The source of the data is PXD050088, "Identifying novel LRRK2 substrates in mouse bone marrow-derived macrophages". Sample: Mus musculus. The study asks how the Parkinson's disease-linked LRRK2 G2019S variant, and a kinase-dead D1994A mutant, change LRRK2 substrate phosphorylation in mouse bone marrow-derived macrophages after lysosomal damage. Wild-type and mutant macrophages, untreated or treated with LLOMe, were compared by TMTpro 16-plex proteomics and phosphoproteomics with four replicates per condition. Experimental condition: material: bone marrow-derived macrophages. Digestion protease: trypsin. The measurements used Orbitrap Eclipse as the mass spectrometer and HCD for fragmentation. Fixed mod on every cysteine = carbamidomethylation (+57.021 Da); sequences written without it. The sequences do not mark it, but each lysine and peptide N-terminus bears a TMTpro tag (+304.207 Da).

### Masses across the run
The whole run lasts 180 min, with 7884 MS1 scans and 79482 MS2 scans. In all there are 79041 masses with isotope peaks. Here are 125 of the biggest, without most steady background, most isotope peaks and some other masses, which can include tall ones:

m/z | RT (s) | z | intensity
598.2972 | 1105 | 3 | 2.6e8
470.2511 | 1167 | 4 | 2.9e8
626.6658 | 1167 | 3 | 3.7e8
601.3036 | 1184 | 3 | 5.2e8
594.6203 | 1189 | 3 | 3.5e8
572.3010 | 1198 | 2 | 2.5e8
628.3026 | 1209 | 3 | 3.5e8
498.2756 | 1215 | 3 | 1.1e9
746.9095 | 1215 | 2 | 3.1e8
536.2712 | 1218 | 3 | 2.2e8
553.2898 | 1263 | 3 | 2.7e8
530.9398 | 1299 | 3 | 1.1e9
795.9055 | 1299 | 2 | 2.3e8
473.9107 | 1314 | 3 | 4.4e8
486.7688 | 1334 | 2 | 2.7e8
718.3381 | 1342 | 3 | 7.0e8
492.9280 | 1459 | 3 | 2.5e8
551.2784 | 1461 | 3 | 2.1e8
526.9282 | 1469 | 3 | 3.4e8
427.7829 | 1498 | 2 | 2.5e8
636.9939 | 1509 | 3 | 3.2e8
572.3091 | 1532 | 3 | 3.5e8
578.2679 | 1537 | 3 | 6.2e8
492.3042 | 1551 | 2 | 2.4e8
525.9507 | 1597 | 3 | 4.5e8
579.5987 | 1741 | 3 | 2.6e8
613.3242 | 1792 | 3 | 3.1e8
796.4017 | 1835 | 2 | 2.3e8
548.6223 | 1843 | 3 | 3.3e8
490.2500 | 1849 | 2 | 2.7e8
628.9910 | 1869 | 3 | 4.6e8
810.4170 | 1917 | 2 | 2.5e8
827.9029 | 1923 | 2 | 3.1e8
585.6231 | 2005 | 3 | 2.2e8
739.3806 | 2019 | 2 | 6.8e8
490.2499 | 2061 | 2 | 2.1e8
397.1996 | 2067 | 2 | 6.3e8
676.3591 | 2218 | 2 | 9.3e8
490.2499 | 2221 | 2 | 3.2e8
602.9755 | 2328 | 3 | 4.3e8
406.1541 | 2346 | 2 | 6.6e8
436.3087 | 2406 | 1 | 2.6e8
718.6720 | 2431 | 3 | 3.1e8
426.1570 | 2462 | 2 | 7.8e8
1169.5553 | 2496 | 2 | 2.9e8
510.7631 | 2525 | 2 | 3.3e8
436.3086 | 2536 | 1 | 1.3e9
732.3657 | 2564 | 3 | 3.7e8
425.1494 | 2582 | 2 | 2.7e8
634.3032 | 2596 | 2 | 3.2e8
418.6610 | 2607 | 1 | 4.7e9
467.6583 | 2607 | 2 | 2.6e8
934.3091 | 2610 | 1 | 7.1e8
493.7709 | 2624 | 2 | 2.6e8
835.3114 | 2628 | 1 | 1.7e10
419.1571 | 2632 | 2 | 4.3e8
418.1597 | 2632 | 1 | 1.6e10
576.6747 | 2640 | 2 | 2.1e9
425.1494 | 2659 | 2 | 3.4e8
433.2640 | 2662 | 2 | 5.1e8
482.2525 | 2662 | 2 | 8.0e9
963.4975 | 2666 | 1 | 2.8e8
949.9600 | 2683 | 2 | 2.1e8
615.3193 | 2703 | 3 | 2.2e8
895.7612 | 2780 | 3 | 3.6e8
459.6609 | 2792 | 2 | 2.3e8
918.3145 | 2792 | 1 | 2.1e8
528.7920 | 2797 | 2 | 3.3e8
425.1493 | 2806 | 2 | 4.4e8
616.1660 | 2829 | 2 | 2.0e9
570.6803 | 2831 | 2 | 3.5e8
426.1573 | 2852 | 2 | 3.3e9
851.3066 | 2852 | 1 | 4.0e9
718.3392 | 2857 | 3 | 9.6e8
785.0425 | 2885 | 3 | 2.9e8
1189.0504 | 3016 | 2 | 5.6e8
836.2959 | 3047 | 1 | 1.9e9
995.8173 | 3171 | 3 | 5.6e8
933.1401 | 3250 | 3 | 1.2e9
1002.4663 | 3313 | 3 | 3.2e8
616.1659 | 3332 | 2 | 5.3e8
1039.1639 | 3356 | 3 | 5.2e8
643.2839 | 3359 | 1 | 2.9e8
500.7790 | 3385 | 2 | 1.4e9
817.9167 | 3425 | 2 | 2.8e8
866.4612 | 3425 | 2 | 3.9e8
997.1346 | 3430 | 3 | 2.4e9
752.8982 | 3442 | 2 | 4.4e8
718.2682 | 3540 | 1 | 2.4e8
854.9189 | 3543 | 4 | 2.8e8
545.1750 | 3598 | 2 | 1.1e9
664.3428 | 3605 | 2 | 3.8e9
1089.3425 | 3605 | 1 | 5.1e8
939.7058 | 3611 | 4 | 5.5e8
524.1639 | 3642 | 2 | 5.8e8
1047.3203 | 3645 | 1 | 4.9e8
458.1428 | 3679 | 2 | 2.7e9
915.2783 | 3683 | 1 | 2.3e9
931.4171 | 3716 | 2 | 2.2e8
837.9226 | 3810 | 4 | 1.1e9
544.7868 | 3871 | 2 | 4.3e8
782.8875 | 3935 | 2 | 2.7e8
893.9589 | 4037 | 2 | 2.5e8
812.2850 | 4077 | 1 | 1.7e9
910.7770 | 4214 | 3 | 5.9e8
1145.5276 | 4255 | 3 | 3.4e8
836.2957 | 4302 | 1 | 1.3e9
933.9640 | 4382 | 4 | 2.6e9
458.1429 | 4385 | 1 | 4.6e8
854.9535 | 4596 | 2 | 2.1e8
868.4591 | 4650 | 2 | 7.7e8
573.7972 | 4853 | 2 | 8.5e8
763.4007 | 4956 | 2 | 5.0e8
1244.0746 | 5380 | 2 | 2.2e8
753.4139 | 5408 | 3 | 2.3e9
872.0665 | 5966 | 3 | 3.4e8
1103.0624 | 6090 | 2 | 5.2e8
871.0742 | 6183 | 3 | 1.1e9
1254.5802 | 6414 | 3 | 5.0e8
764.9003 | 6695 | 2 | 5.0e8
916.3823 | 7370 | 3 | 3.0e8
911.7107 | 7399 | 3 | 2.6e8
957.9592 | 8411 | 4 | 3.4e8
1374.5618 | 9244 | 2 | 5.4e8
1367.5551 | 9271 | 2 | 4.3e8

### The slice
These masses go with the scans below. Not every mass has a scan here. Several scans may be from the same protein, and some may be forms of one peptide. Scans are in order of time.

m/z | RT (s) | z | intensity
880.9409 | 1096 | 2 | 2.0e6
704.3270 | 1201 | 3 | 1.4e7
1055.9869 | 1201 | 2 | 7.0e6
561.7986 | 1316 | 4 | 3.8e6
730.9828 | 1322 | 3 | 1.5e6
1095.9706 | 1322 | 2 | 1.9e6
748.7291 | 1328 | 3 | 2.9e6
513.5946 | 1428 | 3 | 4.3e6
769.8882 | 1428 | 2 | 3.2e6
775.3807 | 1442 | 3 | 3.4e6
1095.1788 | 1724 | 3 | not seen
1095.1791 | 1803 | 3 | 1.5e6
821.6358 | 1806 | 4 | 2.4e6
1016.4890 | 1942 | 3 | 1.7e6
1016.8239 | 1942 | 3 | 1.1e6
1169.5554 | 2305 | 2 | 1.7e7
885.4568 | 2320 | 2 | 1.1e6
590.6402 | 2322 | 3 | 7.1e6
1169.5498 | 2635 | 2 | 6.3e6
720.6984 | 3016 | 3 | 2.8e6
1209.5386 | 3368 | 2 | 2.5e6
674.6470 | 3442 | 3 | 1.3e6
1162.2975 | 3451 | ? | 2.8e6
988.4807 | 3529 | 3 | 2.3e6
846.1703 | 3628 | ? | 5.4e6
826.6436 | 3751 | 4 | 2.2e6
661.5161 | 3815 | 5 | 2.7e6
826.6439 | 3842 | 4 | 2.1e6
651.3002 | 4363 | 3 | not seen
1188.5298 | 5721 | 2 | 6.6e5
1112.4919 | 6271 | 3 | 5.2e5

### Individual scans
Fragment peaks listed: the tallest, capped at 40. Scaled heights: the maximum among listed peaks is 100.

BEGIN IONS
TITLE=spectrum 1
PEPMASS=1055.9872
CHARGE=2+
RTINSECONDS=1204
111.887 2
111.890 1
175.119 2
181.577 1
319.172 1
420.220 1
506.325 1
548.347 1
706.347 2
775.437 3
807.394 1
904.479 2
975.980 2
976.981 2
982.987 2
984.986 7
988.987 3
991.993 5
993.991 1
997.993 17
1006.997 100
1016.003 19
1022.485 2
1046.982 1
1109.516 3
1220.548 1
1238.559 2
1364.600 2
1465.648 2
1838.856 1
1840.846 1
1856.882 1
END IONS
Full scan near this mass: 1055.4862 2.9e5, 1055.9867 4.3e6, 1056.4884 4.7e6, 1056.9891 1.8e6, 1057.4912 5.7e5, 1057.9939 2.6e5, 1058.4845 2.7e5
Explained peaks:
1006.997 parent-H3PO4^2
1109.516 y12
775.437 b5-H3PO4
1238.559 y13
904.479 b6-H3PO4
175.119 y1
1465.648 y16-H3PO4
1364.600 y15-H3PO4
706.347 y8
1022.485 y11
548.347 b2
1046.982 parent-H2O^2
807.394 y9
319.172 y3
420.220 y4
1220.548 y13-H2O
Proposed peptide: SRTGS[+79.9663]ESSQTGASATSGR
P(correct): 90%
Close rivals: SRT[+79.9663]GSESSQTGASATSGR, 10%
The peaks do not settle the modification site.

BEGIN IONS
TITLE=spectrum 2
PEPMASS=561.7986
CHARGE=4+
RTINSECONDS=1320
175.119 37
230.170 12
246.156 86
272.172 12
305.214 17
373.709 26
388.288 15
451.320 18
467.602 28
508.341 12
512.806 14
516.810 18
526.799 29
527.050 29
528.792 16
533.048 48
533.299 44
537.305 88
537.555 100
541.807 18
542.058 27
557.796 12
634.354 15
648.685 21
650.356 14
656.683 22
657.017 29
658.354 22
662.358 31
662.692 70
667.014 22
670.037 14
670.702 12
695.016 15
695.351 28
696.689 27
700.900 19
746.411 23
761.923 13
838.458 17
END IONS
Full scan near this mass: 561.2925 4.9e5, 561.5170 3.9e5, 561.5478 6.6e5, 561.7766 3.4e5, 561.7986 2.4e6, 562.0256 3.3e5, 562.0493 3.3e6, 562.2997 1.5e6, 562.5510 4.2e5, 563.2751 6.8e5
Explained peaks:
537.555 parent-H3PO4^4 isotope
537.305 parent-H3PO4^4
246.156 y2
175.119 y1
467.602 y9^3
373.709 b4-H3PO4^2
746.411 b4-H3PO4
667.014 b11^3
700.900 y9^2
516.810 y6^2
305.214 cleaved tag
557.796 b7-H3PO4^2
Proposed peptide: SRES[+79.9663]PRDQKPEAR
P(correct): 80%
Close rivals: S[+79.9663]RESPRDQKPEAR, 10%
The peaks do not settle the modification site.

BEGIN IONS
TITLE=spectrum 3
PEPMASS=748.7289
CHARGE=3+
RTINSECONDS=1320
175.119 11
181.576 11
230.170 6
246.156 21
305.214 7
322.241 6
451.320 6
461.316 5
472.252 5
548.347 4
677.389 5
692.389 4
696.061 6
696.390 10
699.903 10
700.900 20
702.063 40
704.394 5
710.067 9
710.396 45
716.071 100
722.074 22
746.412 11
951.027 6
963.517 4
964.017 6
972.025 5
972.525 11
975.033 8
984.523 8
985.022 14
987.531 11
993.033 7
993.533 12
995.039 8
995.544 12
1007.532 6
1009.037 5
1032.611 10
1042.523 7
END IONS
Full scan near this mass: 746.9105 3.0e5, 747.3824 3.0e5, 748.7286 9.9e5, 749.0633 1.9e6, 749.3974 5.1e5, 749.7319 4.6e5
Explained peaks:
716.071 parent-H3PO4^3
246.156 y2
700.900 y9^2
746.412 b4-H3PO4
175.119 y1
1032.611 y6
305.214 cleaved tag
951.027 b11-H3PO4^2
677.389 b3
472.252 y4
548.347 b2
692.389 y9-NH3^2
Proposed peptide: SRES[+79.9663]PRDQKPEAR
P(correct): 99%
Close rivals: n/a

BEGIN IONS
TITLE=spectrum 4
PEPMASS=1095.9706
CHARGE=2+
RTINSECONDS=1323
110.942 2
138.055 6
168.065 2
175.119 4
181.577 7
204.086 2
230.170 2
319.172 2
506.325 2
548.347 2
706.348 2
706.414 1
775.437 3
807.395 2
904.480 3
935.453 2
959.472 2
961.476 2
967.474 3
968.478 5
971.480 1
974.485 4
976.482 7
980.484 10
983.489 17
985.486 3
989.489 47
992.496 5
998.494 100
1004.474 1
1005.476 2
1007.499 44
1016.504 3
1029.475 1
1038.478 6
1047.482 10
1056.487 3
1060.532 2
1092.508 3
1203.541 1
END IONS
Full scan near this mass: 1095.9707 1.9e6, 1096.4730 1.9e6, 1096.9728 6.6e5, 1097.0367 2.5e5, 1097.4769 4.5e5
Against scan 1, the neutral mass is about 79.97 Da heavier. Recurring here: that scan's b2, y1, y3, y8 and y9.
Explained peaks:
175.119 y1
775.437 b5-H3PO4
904.480 b6-H3PO4
706.348 y8
935.453 y10
548.347 b2
807.395 y9
319.172 y3
1005.476 y11-H3PO4 isotope
1004.474 y11-H3PO4
706.414 b4
Proposed peptide: SRTGS[+79.9663]ESS[+79.9663]QTGASATSGR
P(correct): 60%
Close rivals: SRTGS[+79.9663]ES[+79.9663]SQTGASATSGR, 10%; SRTGSES[+79.9663]S[+79.9663]QTGASATSGR, 10%
The peaks do not settle the modification site.

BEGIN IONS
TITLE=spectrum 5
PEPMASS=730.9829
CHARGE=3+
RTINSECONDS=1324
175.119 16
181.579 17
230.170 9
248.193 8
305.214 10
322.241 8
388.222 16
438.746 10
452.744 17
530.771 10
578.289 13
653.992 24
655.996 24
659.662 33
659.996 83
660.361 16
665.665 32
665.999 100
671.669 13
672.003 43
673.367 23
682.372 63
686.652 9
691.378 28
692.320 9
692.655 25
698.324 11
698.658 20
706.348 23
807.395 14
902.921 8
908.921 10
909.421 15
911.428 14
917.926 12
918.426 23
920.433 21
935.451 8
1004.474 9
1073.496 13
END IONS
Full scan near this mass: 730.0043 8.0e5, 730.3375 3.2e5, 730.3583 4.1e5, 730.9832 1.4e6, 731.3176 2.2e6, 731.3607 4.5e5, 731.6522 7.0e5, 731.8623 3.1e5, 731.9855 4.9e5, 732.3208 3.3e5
Relative to scan 1, this peptide measures about 79.97 Da heavier. Recurring here: that scan's y1, y8 and y9.
Explained peaks:
706.348 y8
918.426 y10-NH3
698.658 parent-H3PO4^3 isotope
452.744 b6-H3PO4^2
388.222 b5-H3PO4^2
175.119 y1
807.395 y9
578.289 y6
698.324 parent-H3PO4^3
305.214 cleaved tag
1004.474 y11-H3PO4
935.451 y10
Proposed peptide: SRTGS[+79.9663]ESS[+79.9663]QTGASATSGR
P(correct): 50%
Close rivals: S[+79.9663]RTGSESS[+79.9663]QTGASATSGR, 20%; SRTGS[+79.9663]ES[+79.9663]SQTGASATSGR, 5%; SRT[+79.9663]GSESS[+79.9663]QTGASATSGR, 5%
The peaks do not settle the modification site.

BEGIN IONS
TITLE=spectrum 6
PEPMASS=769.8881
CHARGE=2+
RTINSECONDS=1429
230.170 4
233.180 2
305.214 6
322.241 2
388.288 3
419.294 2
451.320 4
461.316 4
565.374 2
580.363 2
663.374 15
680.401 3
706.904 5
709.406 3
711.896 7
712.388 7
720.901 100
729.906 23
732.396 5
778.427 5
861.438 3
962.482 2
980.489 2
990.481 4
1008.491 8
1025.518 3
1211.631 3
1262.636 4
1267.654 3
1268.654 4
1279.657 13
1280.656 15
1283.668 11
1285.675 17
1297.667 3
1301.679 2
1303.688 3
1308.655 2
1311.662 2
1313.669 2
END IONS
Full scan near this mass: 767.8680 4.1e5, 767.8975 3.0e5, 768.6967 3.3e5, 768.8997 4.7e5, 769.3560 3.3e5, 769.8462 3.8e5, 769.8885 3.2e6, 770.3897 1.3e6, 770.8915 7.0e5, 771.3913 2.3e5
Explained peaks:
720.901 parent-H3PO4^2
663.374 b3
305.214 cleaved tag
732.396 b4-H3PO4
778.427 y4-H3PO4
451.320 y1
990.481 b6-H3PO4
461.316 b1
861.438 b5-H3PO4
709.406 y3
580.363 y2
980.489 y6-H3PO4
Proposed peptide: RSDS[+79.9663]EEK
P(correct): 99%
Close rivals: n/a

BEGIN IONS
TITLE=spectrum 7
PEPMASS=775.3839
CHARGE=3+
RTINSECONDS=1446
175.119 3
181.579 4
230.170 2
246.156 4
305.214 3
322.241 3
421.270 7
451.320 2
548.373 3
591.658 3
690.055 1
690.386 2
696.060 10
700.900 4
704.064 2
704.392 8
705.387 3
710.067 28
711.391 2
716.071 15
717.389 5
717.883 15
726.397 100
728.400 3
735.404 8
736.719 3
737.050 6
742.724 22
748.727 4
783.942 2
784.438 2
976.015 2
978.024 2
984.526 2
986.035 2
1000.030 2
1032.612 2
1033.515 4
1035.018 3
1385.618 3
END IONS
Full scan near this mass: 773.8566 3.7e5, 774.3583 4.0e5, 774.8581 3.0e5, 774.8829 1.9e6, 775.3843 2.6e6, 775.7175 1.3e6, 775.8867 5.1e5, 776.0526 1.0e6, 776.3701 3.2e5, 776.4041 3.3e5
Compared with scan 3, the neutral mass is about 79.97 Da heavier. Recurring here: scan 3's y1, y2, y6 and y9^2.
Explained peaks:
742.724 parent-H3PO4^3
735.404 y10-H3PO4^2
246.156 y2
700.900 y9^2
175.119 y1
305.214 cleaved tag
1032.612 y6
Proposed peptide: S[+79.9663]RES[+79.9663]PRDQKPEAR
P(correct): 90%
Close rivals: n/a

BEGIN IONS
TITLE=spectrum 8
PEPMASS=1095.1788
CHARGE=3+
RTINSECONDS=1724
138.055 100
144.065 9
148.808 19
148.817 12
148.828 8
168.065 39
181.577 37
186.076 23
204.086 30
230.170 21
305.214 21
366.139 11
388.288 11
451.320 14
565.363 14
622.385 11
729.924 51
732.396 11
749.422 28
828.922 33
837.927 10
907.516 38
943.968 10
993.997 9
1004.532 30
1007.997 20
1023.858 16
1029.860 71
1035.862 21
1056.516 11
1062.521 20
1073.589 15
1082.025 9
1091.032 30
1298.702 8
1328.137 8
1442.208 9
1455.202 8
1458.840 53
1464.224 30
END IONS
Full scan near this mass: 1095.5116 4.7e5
Explained peaks:
907.516 y7
828.922 b13-H3PO4^2
749.422 b4
305.214 cleaved tag
1062.521 parent-H3PO4^3
1007.997 b16-H3PO4^2
1073.589 y9-H3PO4
451.320 y1
565.363 y3
622.385 y4
732.396 b4-NH3
943.968 b15-H3PO4^2
Proposed peptide: RSSNPPARSQSS[+79.9663]DTEQPS[+79.9663]PTSGGGK
P(correct): 30%
Close rivals: RSSNPPARSQS[+79.9663]SDTEQPS[+79.9663]PTSGGGK, 25%; RSSNPPARS[+79.9663]QSSDTEQPS[+79.9663]PTSGGGK, 20%; RSSNPPARSQSSDT[+79.9663]EQPS[+79.9663]PTSGGGK, 10%
The peaks do not settle the modification site.

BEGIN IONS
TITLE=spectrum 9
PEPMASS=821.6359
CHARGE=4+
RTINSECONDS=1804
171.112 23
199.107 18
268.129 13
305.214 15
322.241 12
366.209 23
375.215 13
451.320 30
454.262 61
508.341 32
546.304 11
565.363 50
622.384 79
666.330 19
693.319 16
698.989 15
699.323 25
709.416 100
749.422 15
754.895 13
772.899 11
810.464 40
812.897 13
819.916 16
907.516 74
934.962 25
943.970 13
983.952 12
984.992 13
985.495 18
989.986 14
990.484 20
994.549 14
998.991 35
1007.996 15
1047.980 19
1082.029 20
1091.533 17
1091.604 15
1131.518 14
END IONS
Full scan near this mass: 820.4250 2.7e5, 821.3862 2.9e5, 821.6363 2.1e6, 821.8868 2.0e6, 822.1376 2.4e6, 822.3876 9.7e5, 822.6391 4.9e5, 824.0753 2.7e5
Explained peaks:
709.416 y5
622.384 y4
907.516 y7
454.262 y7^2
565.363 y3
810.464 y6
508.341 y2
451.320 y1
171.112 PT-CO internal
366.209 b4-H2O^2
1047.980 b16-H3PO4^2
199.107 PT internal
1091.604 y9
305.214 cleaved tag
749.422 b4
994.549 y8
375.215 b4^2
983.952 b15-H3PO4^2
546.304 y9^2
Proposed peptide: RSSNPPARSQS[+79.9663]S[+79.9663]DTEQPSPTSGGGK
P(correct): 25%
Close rivals: RSSNPPARS[+79.9663]QSS[+79.9663]DTEQPSPTSGGGK, 15%; RSSNPPARS[+79.9663]QS[+79.9663]SDTEQPSPTSGGGK, 15%; RSSNPPARSQSS[+79.9663]DT[+79.9663]EQPSPTSGGGK, 10%
The peaks do not settle the modification site.

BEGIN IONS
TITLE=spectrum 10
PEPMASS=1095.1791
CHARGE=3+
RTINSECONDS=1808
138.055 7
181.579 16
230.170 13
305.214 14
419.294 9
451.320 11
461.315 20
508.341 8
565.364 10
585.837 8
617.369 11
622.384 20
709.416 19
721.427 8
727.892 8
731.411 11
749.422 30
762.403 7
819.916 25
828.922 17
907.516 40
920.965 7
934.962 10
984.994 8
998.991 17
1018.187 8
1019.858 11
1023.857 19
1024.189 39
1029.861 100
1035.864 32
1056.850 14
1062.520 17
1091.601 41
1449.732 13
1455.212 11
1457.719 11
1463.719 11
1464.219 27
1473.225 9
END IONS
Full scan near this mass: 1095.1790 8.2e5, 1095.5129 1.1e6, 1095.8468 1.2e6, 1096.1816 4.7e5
Explained peaks:
1091.601 y9
907.516 y7
749.422 b4
622.384 y4
461.315 b1
709.416 y5
828.922 b13-H3PO4^2
1062.520 parent-H3PO4^3
305.214 cleaved tag
731.411 b4-H2O
617.369 b3-H2O
451.320 y1
565.364 y3
585.837 b8^2
727.892 b11-H3PO4^2
721.427 a4
508.341 y2
Proposed peptide: RSSNPPARSQS[+79.9663]SDT[+79.9663]EQPSPTSGGGK
P(correct): 45%
Close rivals: RSSNPPARS[+79.9663]QSSDT[+79.9663]EQPSPTSGGGK, 20%; RSSNPPARSQS[+79.9663]SDTEQPS[+79.9663]PTSGGGK, 15%; RSSNPPARS[+79.9663]QSSDTEQPS[+79.9663]PTSGGGK, 5%
The peaks do not settle the modification site.

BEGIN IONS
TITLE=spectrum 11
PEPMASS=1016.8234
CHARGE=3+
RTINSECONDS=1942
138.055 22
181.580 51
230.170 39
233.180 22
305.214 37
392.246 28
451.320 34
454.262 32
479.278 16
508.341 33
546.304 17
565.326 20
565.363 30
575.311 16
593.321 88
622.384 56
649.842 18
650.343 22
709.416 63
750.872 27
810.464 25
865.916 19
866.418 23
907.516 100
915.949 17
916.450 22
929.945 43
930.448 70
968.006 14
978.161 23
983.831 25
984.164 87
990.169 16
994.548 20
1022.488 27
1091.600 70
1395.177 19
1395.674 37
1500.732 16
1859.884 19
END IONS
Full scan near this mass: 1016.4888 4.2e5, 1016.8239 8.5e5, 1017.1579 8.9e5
Explained peaks:
907.516 y7
593.321 b3
984.164 parent-H3PO4^3 isotope
1091.600 y9
930.448 b15-H3PO4^2 isotope
709.416 y5
622.384 y4
929.945 b15-H3PO4^2
305.214 cleaved tag
451.320 y1
508.341 y2
454.262 y7^2
565.363 y3
392.246 b1
750.872 b12-H3PO4^2
983.831 parent-H3PO4^3
810.464 y6
866.418 b14-H3PO4^2 isotope
650.343 b10-H3PO4^2 isotope
994.548 y8
565.326 a3
865.916 b14-H3PO4^2
649.842 b10-H3PO4^2
546.304 y9^2
1500.732 b12-H3PO4
575.311 b3-H2O
479.278 b2
Proposed peptide: SSNPPARSQS[+79.9663]SDTEQPSPTSGGGK selected as M+1
P(correct): 60%
Close rivals: SSNPPARS[+79.9663]QSSDTEQPSPTSGGGK selected as M+1, 35%
The peaks do not settle the modification site.

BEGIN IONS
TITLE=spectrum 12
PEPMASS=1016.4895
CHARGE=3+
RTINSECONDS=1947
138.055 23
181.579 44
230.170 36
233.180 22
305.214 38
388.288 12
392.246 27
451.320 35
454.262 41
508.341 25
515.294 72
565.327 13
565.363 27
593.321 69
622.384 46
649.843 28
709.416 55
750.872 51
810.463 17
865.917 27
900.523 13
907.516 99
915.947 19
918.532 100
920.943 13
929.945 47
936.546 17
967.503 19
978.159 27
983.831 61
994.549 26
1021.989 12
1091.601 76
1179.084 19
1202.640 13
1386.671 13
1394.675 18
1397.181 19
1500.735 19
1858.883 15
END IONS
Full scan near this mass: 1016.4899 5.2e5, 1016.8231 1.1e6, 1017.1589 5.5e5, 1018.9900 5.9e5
Explained peaks:
907.516 y7
1091.601 y9
593.321 b3
983.831 parent-H3PO4^3
709.416 y5
750.872 b12-H3PO4^2
929.945 b15-H3PO4^2
622.384 y4
454.262 y7^2
305.214 cleaved tag
451.320 y1
649.843 b10-H3PO4^2
565.363 y3
865.917 b14-H3PO4^2
392.246 b1
994.549 y8
508.341 y2
1500.735 b12-H3PO4
1179.084 y21-H3PO4^2
810.463 y6
1858.883 b15-H3PO4
1202.640 y10-NH3
565.327 a3
1021.989 b17-H3PO4^2
Proposed peptide: SSNPPARSQS[+79.9663]SDTEQPSPTSGGGK
P(correct): 60%
Close rivals: SSNPPARS[+79.9663]QSSDTEQPSPTSGGGK, 35%
The peaks do not settle the modification site.

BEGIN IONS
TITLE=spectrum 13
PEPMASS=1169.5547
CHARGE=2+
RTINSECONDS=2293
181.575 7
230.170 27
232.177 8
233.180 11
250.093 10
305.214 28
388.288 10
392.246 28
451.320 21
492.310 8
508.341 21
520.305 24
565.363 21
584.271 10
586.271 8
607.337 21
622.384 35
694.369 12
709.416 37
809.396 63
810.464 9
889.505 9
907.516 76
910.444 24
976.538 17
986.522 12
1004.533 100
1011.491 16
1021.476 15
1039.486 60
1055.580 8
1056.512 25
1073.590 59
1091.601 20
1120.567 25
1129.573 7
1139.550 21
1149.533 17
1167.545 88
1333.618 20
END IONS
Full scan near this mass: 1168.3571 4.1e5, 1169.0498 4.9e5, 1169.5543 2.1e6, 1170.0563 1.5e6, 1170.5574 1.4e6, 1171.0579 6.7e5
Explained peaks:
1167.545 b8
907.516 y7
809.396 b5
1039.486 b7
1073.590 y9-H3PO4
709.416 y5
622.384 y4
392.246 b1
305.214 cleaved tag
1056.512 y8-H2O
1120.567 parent-H3PO4^2
910.444 b6
520.305 b2
1139.550 a8
607.337 b3
451.320 y1
508.341 y2
565.363 y3
1333.618 b10-H3PO4
1149.533 b8-H2O
976.538 y8-H3PO4
1011.491 a7
1021.476 b7-H2O
694.369 b4
889.505 y7-H2O
810.464 y6
492.310 a2
Proposed peptide: SQSSDTEQPS[+79.9663]PTSGGGK
P(correct): 99%
Close rivals: n/a

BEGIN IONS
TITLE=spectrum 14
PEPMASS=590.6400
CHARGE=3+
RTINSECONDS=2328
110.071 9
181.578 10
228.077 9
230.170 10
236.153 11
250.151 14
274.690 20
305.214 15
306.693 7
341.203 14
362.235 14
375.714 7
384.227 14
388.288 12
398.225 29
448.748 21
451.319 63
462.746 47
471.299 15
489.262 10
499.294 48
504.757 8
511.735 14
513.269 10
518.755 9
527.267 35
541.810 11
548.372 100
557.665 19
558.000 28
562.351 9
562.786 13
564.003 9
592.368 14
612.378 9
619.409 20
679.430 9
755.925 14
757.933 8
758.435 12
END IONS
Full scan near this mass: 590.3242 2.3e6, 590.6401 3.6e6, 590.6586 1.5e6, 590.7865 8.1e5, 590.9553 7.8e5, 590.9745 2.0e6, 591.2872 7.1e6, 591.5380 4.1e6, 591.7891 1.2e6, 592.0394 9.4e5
Explained peaks:
548.372 y2
451.319 y1
499.294 b2
462.746 b6-H3PO4^2
527.267 b7-H3PO4^2
398.225 b5-H3PO4^2
274.690 y2^2
619.409 y3
471.299 a2
305.214 cleaved tag
362.235 b1
341.203 b4-H3PO4^2
250.151 b2^2
511.735 b6^2
562.786 b8-H3PO4^2
110.071 imm(H)
612.378 b3
306.693 b3^2
Proposed peptide: GHLS[+79.9663]NEEAPK
P(correct): 99%
Close rivals: n/a

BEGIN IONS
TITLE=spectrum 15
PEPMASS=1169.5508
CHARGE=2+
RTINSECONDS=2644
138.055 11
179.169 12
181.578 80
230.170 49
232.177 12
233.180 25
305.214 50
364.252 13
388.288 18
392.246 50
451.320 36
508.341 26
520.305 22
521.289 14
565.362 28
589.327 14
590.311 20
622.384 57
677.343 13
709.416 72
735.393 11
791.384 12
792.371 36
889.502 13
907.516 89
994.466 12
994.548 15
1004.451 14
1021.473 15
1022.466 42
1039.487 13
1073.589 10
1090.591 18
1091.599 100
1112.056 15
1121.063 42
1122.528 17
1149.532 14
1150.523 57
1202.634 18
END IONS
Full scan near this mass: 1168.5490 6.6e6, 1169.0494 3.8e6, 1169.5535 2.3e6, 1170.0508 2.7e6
Same precursor as scan 13, but 6 min later. A modification may sit on another residue here, which would move the fragments between the two sites. The peaks in common include scan 13's b1, b2, y1, y2, y3, y4, y5 and y7.
Explained peaks:
1091.599 y9
907.516 y7
709.416 y5
622.384 y4
305.214 cleaved tag
392.246 b1
451.320 y1
565.362 y3
508.341 y2
520.305 b2
590.311 b3-NH3
1202.634 y10-NH3
1021.473 b7-H3PO4
994.548 y8
1149.532 b8-H3PO4
589.327 b3-H2O
889.502 y7-H2O
364.252 a1
791.384 b5-H3PO4
1073.589 y9-H2O
Proposed peptide: SQSS[+79.9663]DTEQPSPTSGGGK
P(correct): 50%
Close rivals: SQS[+79.9663]SDTEQPSPTSGGGK, 30%; SQSSDT[+79.9663]EQPSPTSGGGK, 15%
The peaks do not settle the modification site.

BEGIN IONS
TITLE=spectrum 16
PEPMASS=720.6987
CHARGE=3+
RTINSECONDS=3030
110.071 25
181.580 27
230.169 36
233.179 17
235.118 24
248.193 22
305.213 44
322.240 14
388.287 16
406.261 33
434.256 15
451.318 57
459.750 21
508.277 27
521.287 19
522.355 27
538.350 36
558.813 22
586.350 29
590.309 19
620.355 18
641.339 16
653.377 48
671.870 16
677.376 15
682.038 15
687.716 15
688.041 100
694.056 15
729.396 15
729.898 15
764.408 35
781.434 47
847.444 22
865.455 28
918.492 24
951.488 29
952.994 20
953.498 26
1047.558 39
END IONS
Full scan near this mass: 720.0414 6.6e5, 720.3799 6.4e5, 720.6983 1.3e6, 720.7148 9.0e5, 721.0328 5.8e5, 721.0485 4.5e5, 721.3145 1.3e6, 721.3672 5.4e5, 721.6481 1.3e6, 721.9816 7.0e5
Explained peaks:
688.041 parent-H3PO4^3
451.318 y1
653.377 y3
781.434 y4
305.213 cleaved tag
1047.558 b8-H3PO4
538.350 y2
764.408 b5
406.261 a1
865.455 b6
508.277 y6^2
110.071 imm(H)
918.492 y5
235.118 PH internal
847.444 b6-H2O
459.750 y5^2
521.287 b2
620.355 b3
641.339 b10-H3PO4^2
677.376 b4
434.256 b1
Proposed peptide: ESVGSTLS[+79.9663]PHQDSK
P(correct): 98%
Close rivals: n/a

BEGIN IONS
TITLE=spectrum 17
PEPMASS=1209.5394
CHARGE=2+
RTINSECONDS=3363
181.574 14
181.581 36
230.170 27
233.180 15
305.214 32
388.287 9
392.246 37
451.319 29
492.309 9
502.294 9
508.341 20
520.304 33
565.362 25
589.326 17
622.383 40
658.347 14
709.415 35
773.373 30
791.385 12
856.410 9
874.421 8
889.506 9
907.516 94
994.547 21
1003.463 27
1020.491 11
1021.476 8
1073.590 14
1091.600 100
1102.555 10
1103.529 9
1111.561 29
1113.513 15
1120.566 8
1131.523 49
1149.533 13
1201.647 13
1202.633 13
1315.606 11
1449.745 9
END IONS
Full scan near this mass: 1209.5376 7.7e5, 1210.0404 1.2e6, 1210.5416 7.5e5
Explained peaks:
907.516 y7
622.383 y4
392.246 b1
709.415 y5
520.304 b2
305.214 cleaved tag
451.319 y1
565.362 y3
508.341 y2
589.326 b3-H3PO4
1073.590 y9-H3PO4
1149.533 b8-H3PO4
1201.647 y10-H3PO4
791.385 b5-H3PO4
502.294 b2-H2O
492.309 a2
889.506 y7-H2O
1021.476 b7-H3PO4
Proposed peptide: SQS[+79.9663]SDTEQPS[+79.9663]PTSGGGK
P(correct): 40%
Close rivals: SQSS[+79.9663]DTEQPS[+79.9663]PTSGGGK, 25%; SQS[+79.9663]S[+79.9663]DTEQPSPTSGGGK, 10%; SQS[+79.9663]SDT[+79.9663]EQPSPTSGGGK, 10%
The peaks do not settle the modification site.

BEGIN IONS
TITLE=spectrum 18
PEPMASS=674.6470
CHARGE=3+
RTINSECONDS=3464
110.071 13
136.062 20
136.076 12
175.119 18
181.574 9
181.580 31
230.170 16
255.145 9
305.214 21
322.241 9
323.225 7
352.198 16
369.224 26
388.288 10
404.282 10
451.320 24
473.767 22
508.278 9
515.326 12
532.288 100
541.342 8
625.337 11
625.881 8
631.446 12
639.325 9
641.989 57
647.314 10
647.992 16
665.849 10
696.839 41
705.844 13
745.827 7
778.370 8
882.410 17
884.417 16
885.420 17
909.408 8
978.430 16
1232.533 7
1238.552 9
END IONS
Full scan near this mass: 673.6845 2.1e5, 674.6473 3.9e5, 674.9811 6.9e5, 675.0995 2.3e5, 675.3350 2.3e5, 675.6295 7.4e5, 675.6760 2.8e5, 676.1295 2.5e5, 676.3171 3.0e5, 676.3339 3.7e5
Explained peaks:
532.288 y4
641.989 parent-H3PO4^3
696.839 b10-H3PO4^2
369.224 y3
473.767 b6^2
305.214 cleaved tag
175.119 y1
978.430 y8-H3PO4
352.198 y3-NH3
136.076 imm(Y)
515.326 b2-NH3
647.314 y5
508.278 b7-H3PO4^2
639.325 b9-H3PO4^2
255.145 y2-NH3
909.408 y7
778.370 b11-H3PO4^2
745.827 b10^2
Proposed peptide: ARPTTDS[+79.9663]FDDYPPR
P(correct): 90%
Close rivals: n/a

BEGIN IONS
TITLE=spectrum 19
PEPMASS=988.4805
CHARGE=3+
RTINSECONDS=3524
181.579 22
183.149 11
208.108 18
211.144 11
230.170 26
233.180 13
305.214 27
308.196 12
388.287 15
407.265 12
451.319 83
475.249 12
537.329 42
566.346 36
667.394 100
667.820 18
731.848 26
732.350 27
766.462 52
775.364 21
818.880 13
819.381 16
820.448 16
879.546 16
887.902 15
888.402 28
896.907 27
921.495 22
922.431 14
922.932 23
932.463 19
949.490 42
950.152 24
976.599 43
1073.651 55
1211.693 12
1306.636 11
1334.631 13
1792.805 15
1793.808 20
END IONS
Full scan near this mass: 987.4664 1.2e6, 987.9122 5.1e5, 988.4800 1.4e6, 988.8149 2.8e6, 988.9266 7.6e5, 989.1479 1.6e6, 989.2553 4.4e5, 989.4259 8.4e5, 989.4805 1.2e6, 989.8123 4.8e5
Explained peaks:
667.394 y3
451.319 y1
1073.651 y7
766.462 y4
976.599 y6
537.329 y7^2
949.490 b5
566.346 y2
896.907 b13-H3PO4^2
305.214 cleaved tag
732.350 b9^2 isotope
731.848 b9^2
921.495 a5
775.364 b10^2
1793.808 b13-H3PO4 isotope
932.463 b5-NH3
667.820 b8^2
820.448 b4
879.546 y5
819.381 b11^2 isotope
1792.805 b13-H3PO4
818.880 b11^2
1334.631 b8
308.196 PPL internal
475.249 b5^2
407.265 PPLV internal
211.144 PL internal
1306.636 a8
183.149 PL-CO internal
Proposed peptide: TREEEPCQQSSSS[+79.9663]PPLVTDK
P(correct): 90%
Close rivals: TREEEPCQQSSS[+79.9663]SPPLVTDK, 10%
The peaks do not settle the modification site.

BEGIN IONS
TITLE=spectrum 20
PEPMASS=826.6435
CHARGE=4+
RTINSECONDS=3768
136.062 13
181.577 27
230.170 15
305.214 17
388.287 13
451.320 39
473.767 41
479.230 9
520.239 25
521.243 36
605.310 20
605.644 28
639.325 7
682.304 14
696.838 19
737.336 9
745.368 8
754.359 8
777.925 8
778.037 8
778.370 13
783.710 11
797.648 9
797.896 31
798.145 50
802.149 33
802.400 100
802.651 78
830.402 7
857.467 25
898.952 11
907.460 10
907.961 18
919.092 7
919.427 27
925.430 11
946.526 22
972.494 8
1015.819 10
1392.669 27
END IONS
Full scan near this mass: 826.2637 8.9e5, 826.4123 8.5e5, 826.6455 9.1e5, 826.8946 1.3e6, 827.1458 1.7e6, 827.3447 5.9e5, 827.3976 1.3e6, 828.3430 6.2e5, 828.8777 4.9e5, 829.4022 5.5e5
Explained peaks:
802.400 parent-H3PO4^4 isotope
802.651 parent-H3PO4^4 2nd isotope
473.767 b6^2
451.320 y1
802.149 parent-H3PO4^4
605.644 y13^3 isotope
1392.669 b10-H3PO4
857.467 y5
946.526 b6
605.310 y13^3
696.838 b10-H3PO4^2
907.961 y13^2 isotope
305.214 cleaved tag
778.370 b11-H3PO4^2
898.952 y13-NH3^2
907.460 y13^2
972.494 y6
639.325 b9-H3PO4^2
Proposed peptide: ARPTTDS[+79.9663]FDDYPPRRGDDSFGDK
P(correct): 90%
Close rivals: n/a

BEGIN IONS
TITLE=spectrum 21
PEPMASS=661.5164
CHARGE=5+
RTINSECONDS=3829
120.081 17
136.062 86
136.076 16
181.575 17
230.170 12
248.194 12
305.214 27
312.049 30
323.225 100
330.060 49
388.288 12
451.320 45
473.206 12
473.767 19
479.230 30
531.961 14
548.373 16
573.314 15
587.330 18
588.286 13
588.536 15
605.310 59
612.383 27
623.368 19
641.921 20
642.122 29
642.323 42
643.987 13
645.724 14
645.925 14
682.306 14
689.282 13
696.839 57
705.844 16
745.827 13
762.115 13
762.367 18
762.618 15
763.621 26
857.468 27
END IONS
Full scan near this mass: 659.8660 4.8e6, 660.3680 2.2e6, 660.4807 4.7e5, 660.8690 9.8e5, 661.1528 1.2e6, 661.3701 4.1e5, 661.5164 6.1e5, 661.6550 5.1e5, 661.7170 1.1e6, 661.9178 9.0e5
Explained peaks:
605.310 y13^3
696.839 b10-H3PO4^2
451.320 y1
642.323 parent-H3PO4^5 2nd isotope
642.122 parent-H3PO4^5 isotope
857.468 y5
612.383 b3-NH3
305.214 cleaved tag
641.921 parent-H3PO4^5
473.767 b6^2
623.368 y3
120.081 imm(F)
136.076 imm(Y)
745.827 b10^2
473.206 DYPP internal
Proposed peptide: ARPTTDS[+79.9663]FDDYPPRRGDDSFGDK
P(correct): 35%
Close rivals: ARPTTDSFDDY[+79.9663]PPRRGDDSFGDK, 15%; ARPTT[+79.9663]DSFDDYPPRRGDDSFGDK, 5%
The peaks do not settle the modification site.

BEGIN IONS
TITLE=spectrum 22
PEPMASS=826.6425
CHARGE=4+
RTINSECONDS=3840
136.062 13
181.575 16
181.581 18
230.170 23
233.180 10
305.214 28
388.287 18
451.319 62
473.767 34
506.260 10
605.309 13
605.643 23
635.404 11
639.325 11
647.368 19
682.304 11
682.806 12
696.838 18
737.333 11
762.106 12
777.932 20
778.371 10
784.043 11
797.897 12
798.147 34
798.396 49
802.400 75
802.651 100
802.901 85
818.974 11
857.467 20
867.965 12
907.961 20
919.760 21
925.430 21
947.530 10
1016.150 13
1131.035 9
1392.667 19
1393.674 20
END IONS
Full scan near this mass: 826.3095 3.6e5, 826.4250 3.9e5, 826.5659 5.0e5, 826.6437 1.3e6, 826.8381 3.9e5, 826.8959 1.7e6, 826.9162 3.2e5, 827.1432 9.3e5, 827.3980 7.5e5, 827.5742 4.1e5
Same precursor as scan 20. Shared peaks include that scan's b6^2, y1, y5 and y13^3.
Explained peaks:
451.319 y1
473.767 b6^2
305.214 cleaved tag
605.643 y13^3 isotope
1393.674 b10-H3PO4 isotope
857.467 y5
1392.667 b10-H3PO4
696.838 b10-H3PO4^2
605.309 y13^3
639.325 b9-H3PO4^2
778.371 b11-H3PO4^2
Proposed peptide: ARPTTDS[+79.9663]FDDYPPRRGDDSFGDK
P(correct): 80%
Close rivals: ARPTT[+79.9663]DSFDDYPPRRGDDSFGDK, 5%; ARPT[+79.9663]TDSFDDYPPRRGDDSFGDK, 5%
The peaks do not settle the modification site.

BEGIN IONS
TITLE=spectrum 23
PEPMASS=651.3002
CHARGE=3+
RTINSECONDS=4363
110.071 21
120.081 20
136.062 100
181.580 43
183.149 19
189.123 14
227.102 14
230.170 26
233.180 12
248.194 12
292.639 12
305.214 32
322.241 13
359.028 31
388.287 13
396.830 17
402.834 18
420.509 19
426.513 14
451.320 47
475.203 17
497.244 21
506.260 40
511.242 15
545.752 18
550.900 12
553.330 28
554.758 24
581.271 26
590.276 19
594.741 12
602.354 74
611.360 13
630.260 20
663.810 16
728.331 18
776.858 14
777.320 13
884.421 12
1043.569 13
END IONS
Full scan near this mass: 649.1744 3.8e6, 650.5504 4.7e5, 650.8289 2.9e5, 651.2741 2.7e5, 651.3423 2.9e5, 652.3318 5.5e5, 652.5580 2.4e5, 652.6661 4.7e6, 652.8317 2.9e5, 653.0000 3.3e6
Explained peaks:
305.214 cleaved tag
554.758 b9-H3PO4^2
110.071 imm(H)
120.081 imm(F)
630.260 b10-H2O^2
590.276 b10-H3PO4^2
728.331 b12-H3PO4^2
663.810 b11-H3PO4^2
511.242 b8-H3PO4^2
189.123 y2
776.858 b13-H3PO4^2
777.320 b12^2
594.741 b9-H2O^2
884.421 b7-H3PO4
Proposed peptide: HDSGGS[+79.9663]GHSAFEPLVA
P(correct): 50%
Close rivals: HDS[+79.9663]GGSGHSAFEPLVA, 45%
The peaks do not settle the modification site.

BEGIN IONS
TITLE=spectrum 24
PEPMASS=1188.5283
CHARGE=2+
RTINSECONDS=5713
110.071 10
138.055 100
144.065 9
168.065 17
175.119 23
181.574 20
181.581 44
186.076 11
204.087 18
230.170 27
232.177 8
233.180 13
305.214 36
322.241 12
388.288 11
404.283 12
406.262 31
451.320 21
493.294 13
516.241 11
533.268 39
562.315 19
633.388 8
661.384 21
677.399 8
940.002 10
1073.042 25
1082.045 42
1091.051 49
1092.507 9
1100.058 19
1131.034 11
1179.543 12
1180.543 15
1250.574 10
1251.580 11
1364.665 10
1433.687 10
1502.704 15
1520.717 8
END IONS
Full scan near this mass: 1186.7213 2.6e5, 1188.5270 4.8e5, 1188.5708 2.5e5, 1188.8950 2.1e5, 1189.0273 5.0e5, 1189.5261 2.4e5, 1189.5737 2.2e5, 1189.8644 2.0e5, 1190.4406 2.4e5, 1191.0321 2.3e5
Explained peaks:
533.268 y5
305.214 cleaved tag
406.262 b1
175.119 y1
661.384 b4-H3PO4
562.315 b3-H3PO4
1180.543 y12 isotope
493.294 b2
1179.543 y12
1251.580 y13 isotope
516.241 y5-NH3
1250.574 y13
1092.507 y11
Proposed peptide: TSS[+79.9663]VS[+79.9663]SLASACTGGIPSSSR
P(correct): 40%
Close rivals: TSS[+79.9663]VSS[+79.9663]LASACTGGIPSSSR, 35%; TSSVS[+79.9663]S[+79.9663]LASACTGGIPSSSR, 5%
The peaks do not settle the modification site.

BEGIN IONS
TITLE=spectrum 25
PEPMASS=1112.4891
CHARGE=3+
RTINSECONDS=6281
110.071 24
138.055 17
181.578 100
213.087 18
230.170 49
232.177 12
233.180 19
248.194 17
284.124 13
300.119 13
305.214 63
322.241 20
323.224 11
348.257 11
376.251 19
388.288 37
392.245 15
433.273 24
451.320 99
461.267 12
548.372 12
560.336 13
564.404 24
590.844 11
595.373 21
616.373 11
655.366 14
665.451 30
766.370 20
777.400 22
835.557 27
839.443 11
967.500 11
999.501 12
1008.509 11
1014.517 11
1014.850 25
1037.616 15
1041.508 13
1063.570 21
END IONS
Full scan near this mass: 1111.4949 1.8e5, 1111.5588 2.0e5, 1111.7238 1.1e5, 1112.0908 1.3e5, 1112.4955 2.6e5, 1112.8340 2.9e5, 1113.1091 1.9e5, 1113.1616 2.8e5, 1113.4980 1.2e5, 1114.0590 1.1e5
Explained peaks:
451.320 y1
305.214 cleaved tag
665.451 y3
835.557 y5
564.404 y2
777.400 b9^2
376.251 b1
1037.616 y7
655.366 b7^2
348.257 a1
590.844 b6^2
Proposed peptide: AKGGEEEEDT[+79.9663]S[+79.9663]DS[+79.9663]DSDGLTLK
P(correct): 70%
Close rivals: AKGGEEEEDTS[+79.9663]DS[+79.9663]DS[+79.9663]DGLTLK, 5%
The peaks do not settle the modification site.

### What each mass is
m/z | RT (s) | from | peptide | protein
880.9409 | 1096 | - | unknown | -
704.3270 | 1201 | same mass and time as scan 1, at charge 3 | SRTGS[+79.9663]ESSQTGASATSGR (site uncertain) | Eif4b
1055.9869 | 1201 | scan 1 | SRTGS[+79.9663]ESSQTGASATSGR (site uncertain) | Eif4b
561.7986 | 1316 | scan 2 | SRES[+79.9663]PRDQKPEAR (site uncertain) | Dido1
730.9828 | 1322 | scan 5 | SRTGS[+79.9663]ESS[+79.9663]QTGASATSGR (site uncertain) | Eif4b
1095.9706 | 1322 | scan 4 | SRTGS[+79.9663]ESS[+79.9663]QTGASATSGR (uncertain) | Eif4b, if the peptide is right
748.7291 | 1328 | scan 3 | SRES[+79.9663]PRDQKPEAR | Dido1
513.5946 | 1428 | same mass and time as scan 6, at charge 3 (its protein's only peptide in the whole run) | RSDS[+79.9663]EEK | Rtf1 (rests on one peptide)
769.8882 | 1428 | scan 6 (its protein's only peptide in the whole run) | RSDS[+79.9663]EEK | Rtf1 (rests on one peptide)
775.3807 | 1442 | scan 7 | S[+79.9663]RES[+79.9663]PRDQKPEAR | Dido1
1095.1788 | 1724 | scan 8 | RSSNPPARSQSS[+79.9663]DTEQPS[+79.9663]PTSGGGK (site uncertain) | Eif4b
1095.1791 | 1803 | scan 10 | RSSNPPARSQS[+79.9663]SDT[+79.9663]EQPSPTSGGGK (site uncertain) | Eif4b
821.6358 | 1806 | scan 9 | RSSNPPARSQS[+79.9663]S[+79.9663]DTEQPSPTSGGGK (only a guess) | Eif4b, if the peptide is right
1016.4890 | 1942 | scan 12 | SSNPPARSQS[+79.9663]SDTEQPSPTSGGGK (site uncertain) | Eif4b
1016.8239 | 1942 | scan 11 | SSNPPARSQS[+79.9663]SDTEQPSPTSGGGK selected as M+1 (site uncertain) | Eif4b
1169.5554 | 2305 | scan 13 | SQSSDTEQPS[+79.9663]PTSGGGK | Eif4b
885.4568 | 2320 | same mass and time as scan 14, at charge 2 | GHLS[+79.9663]NEEAPK | Dido1
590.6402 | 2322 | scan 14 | GHLS[+79.9663]NEEAPK | Dido1
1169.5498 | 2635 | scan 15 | SQSS[+79.9663]DTEQPSPTSGGGK (site uncertain) | Eif4b
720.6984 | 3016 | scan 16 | ESVGSTLS[+79.9663]PHQDSK | Dido1
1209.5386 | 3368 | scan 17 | SQS[+79.9663]SDTEQPS[+79.9663]PTSGGGK (site uncertain) | Eif4b
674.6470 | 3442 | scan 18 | ARPTTDS[+79.9663]FDDYPPR | Eif4b
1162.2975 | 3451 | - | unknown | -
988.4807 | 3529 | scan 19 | TREEEPCQQSSSS[+79.9663]PPLVTDK (site uncertain) | Pom121
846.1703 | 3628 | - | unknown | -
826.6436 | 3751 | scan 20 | ARPTTDS[+79.9663]FDDYPPRRGDDSFGDK | Eif4b
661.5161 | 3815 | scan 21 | ARPTTDS[+79.9663]FDDYPPRRGDDSFGDK (only a guess) | Eif4b, if the peptide is right
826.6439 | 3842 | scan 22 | ARPTTDS[+79.9663]FDDYPPRRGDDSFGDK (site uncertain) | Eif4b
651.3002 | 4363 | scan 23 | HDSGGS[+79.9663]GHSAFEPLVA (site uncertain) | Pom121
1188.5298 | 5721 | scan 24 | TSS[+79.9663]VS[+79.9663]SLASACTGGIPSSSR (site uncertain) | Pom121
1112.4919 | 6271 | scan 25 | AKGGEEEEDT[+79.9663]S[+79.9663]DS[+79.9663]DSDGLTLK (uncertain) | Dido1, if the peptide is right

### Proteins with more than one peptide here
- Scans 1, 5, 8, 10, 11, 12, 13, 15, 17, 18, 20 and 22: 6 peptides of Eukaryotic translation initiation factor 4B (Eif4b, Q8BGD9). These scans cover residues 201-223, 418-435 and 487-511 of its 611 residues. Scans 4, 9 and 21 may belong here too.
- Scans 2, 3, 7, 14 and 16: 3 peptides of Death-inducer obliterator 1 (Dido1, Q8C9B9). These scans cover residues 5-14, 1329-1342 and 2233-2245 of its 2256 residues. Scan 25 may belong here too.
- Scans 19, 23 and 24: 3 peptides of Nuclear envelope pore membrane protein POM 121 (Pom121, Q8K3Z9). These scans cover residues 317-332, 365-384 and 429-448 of its 1200 residues.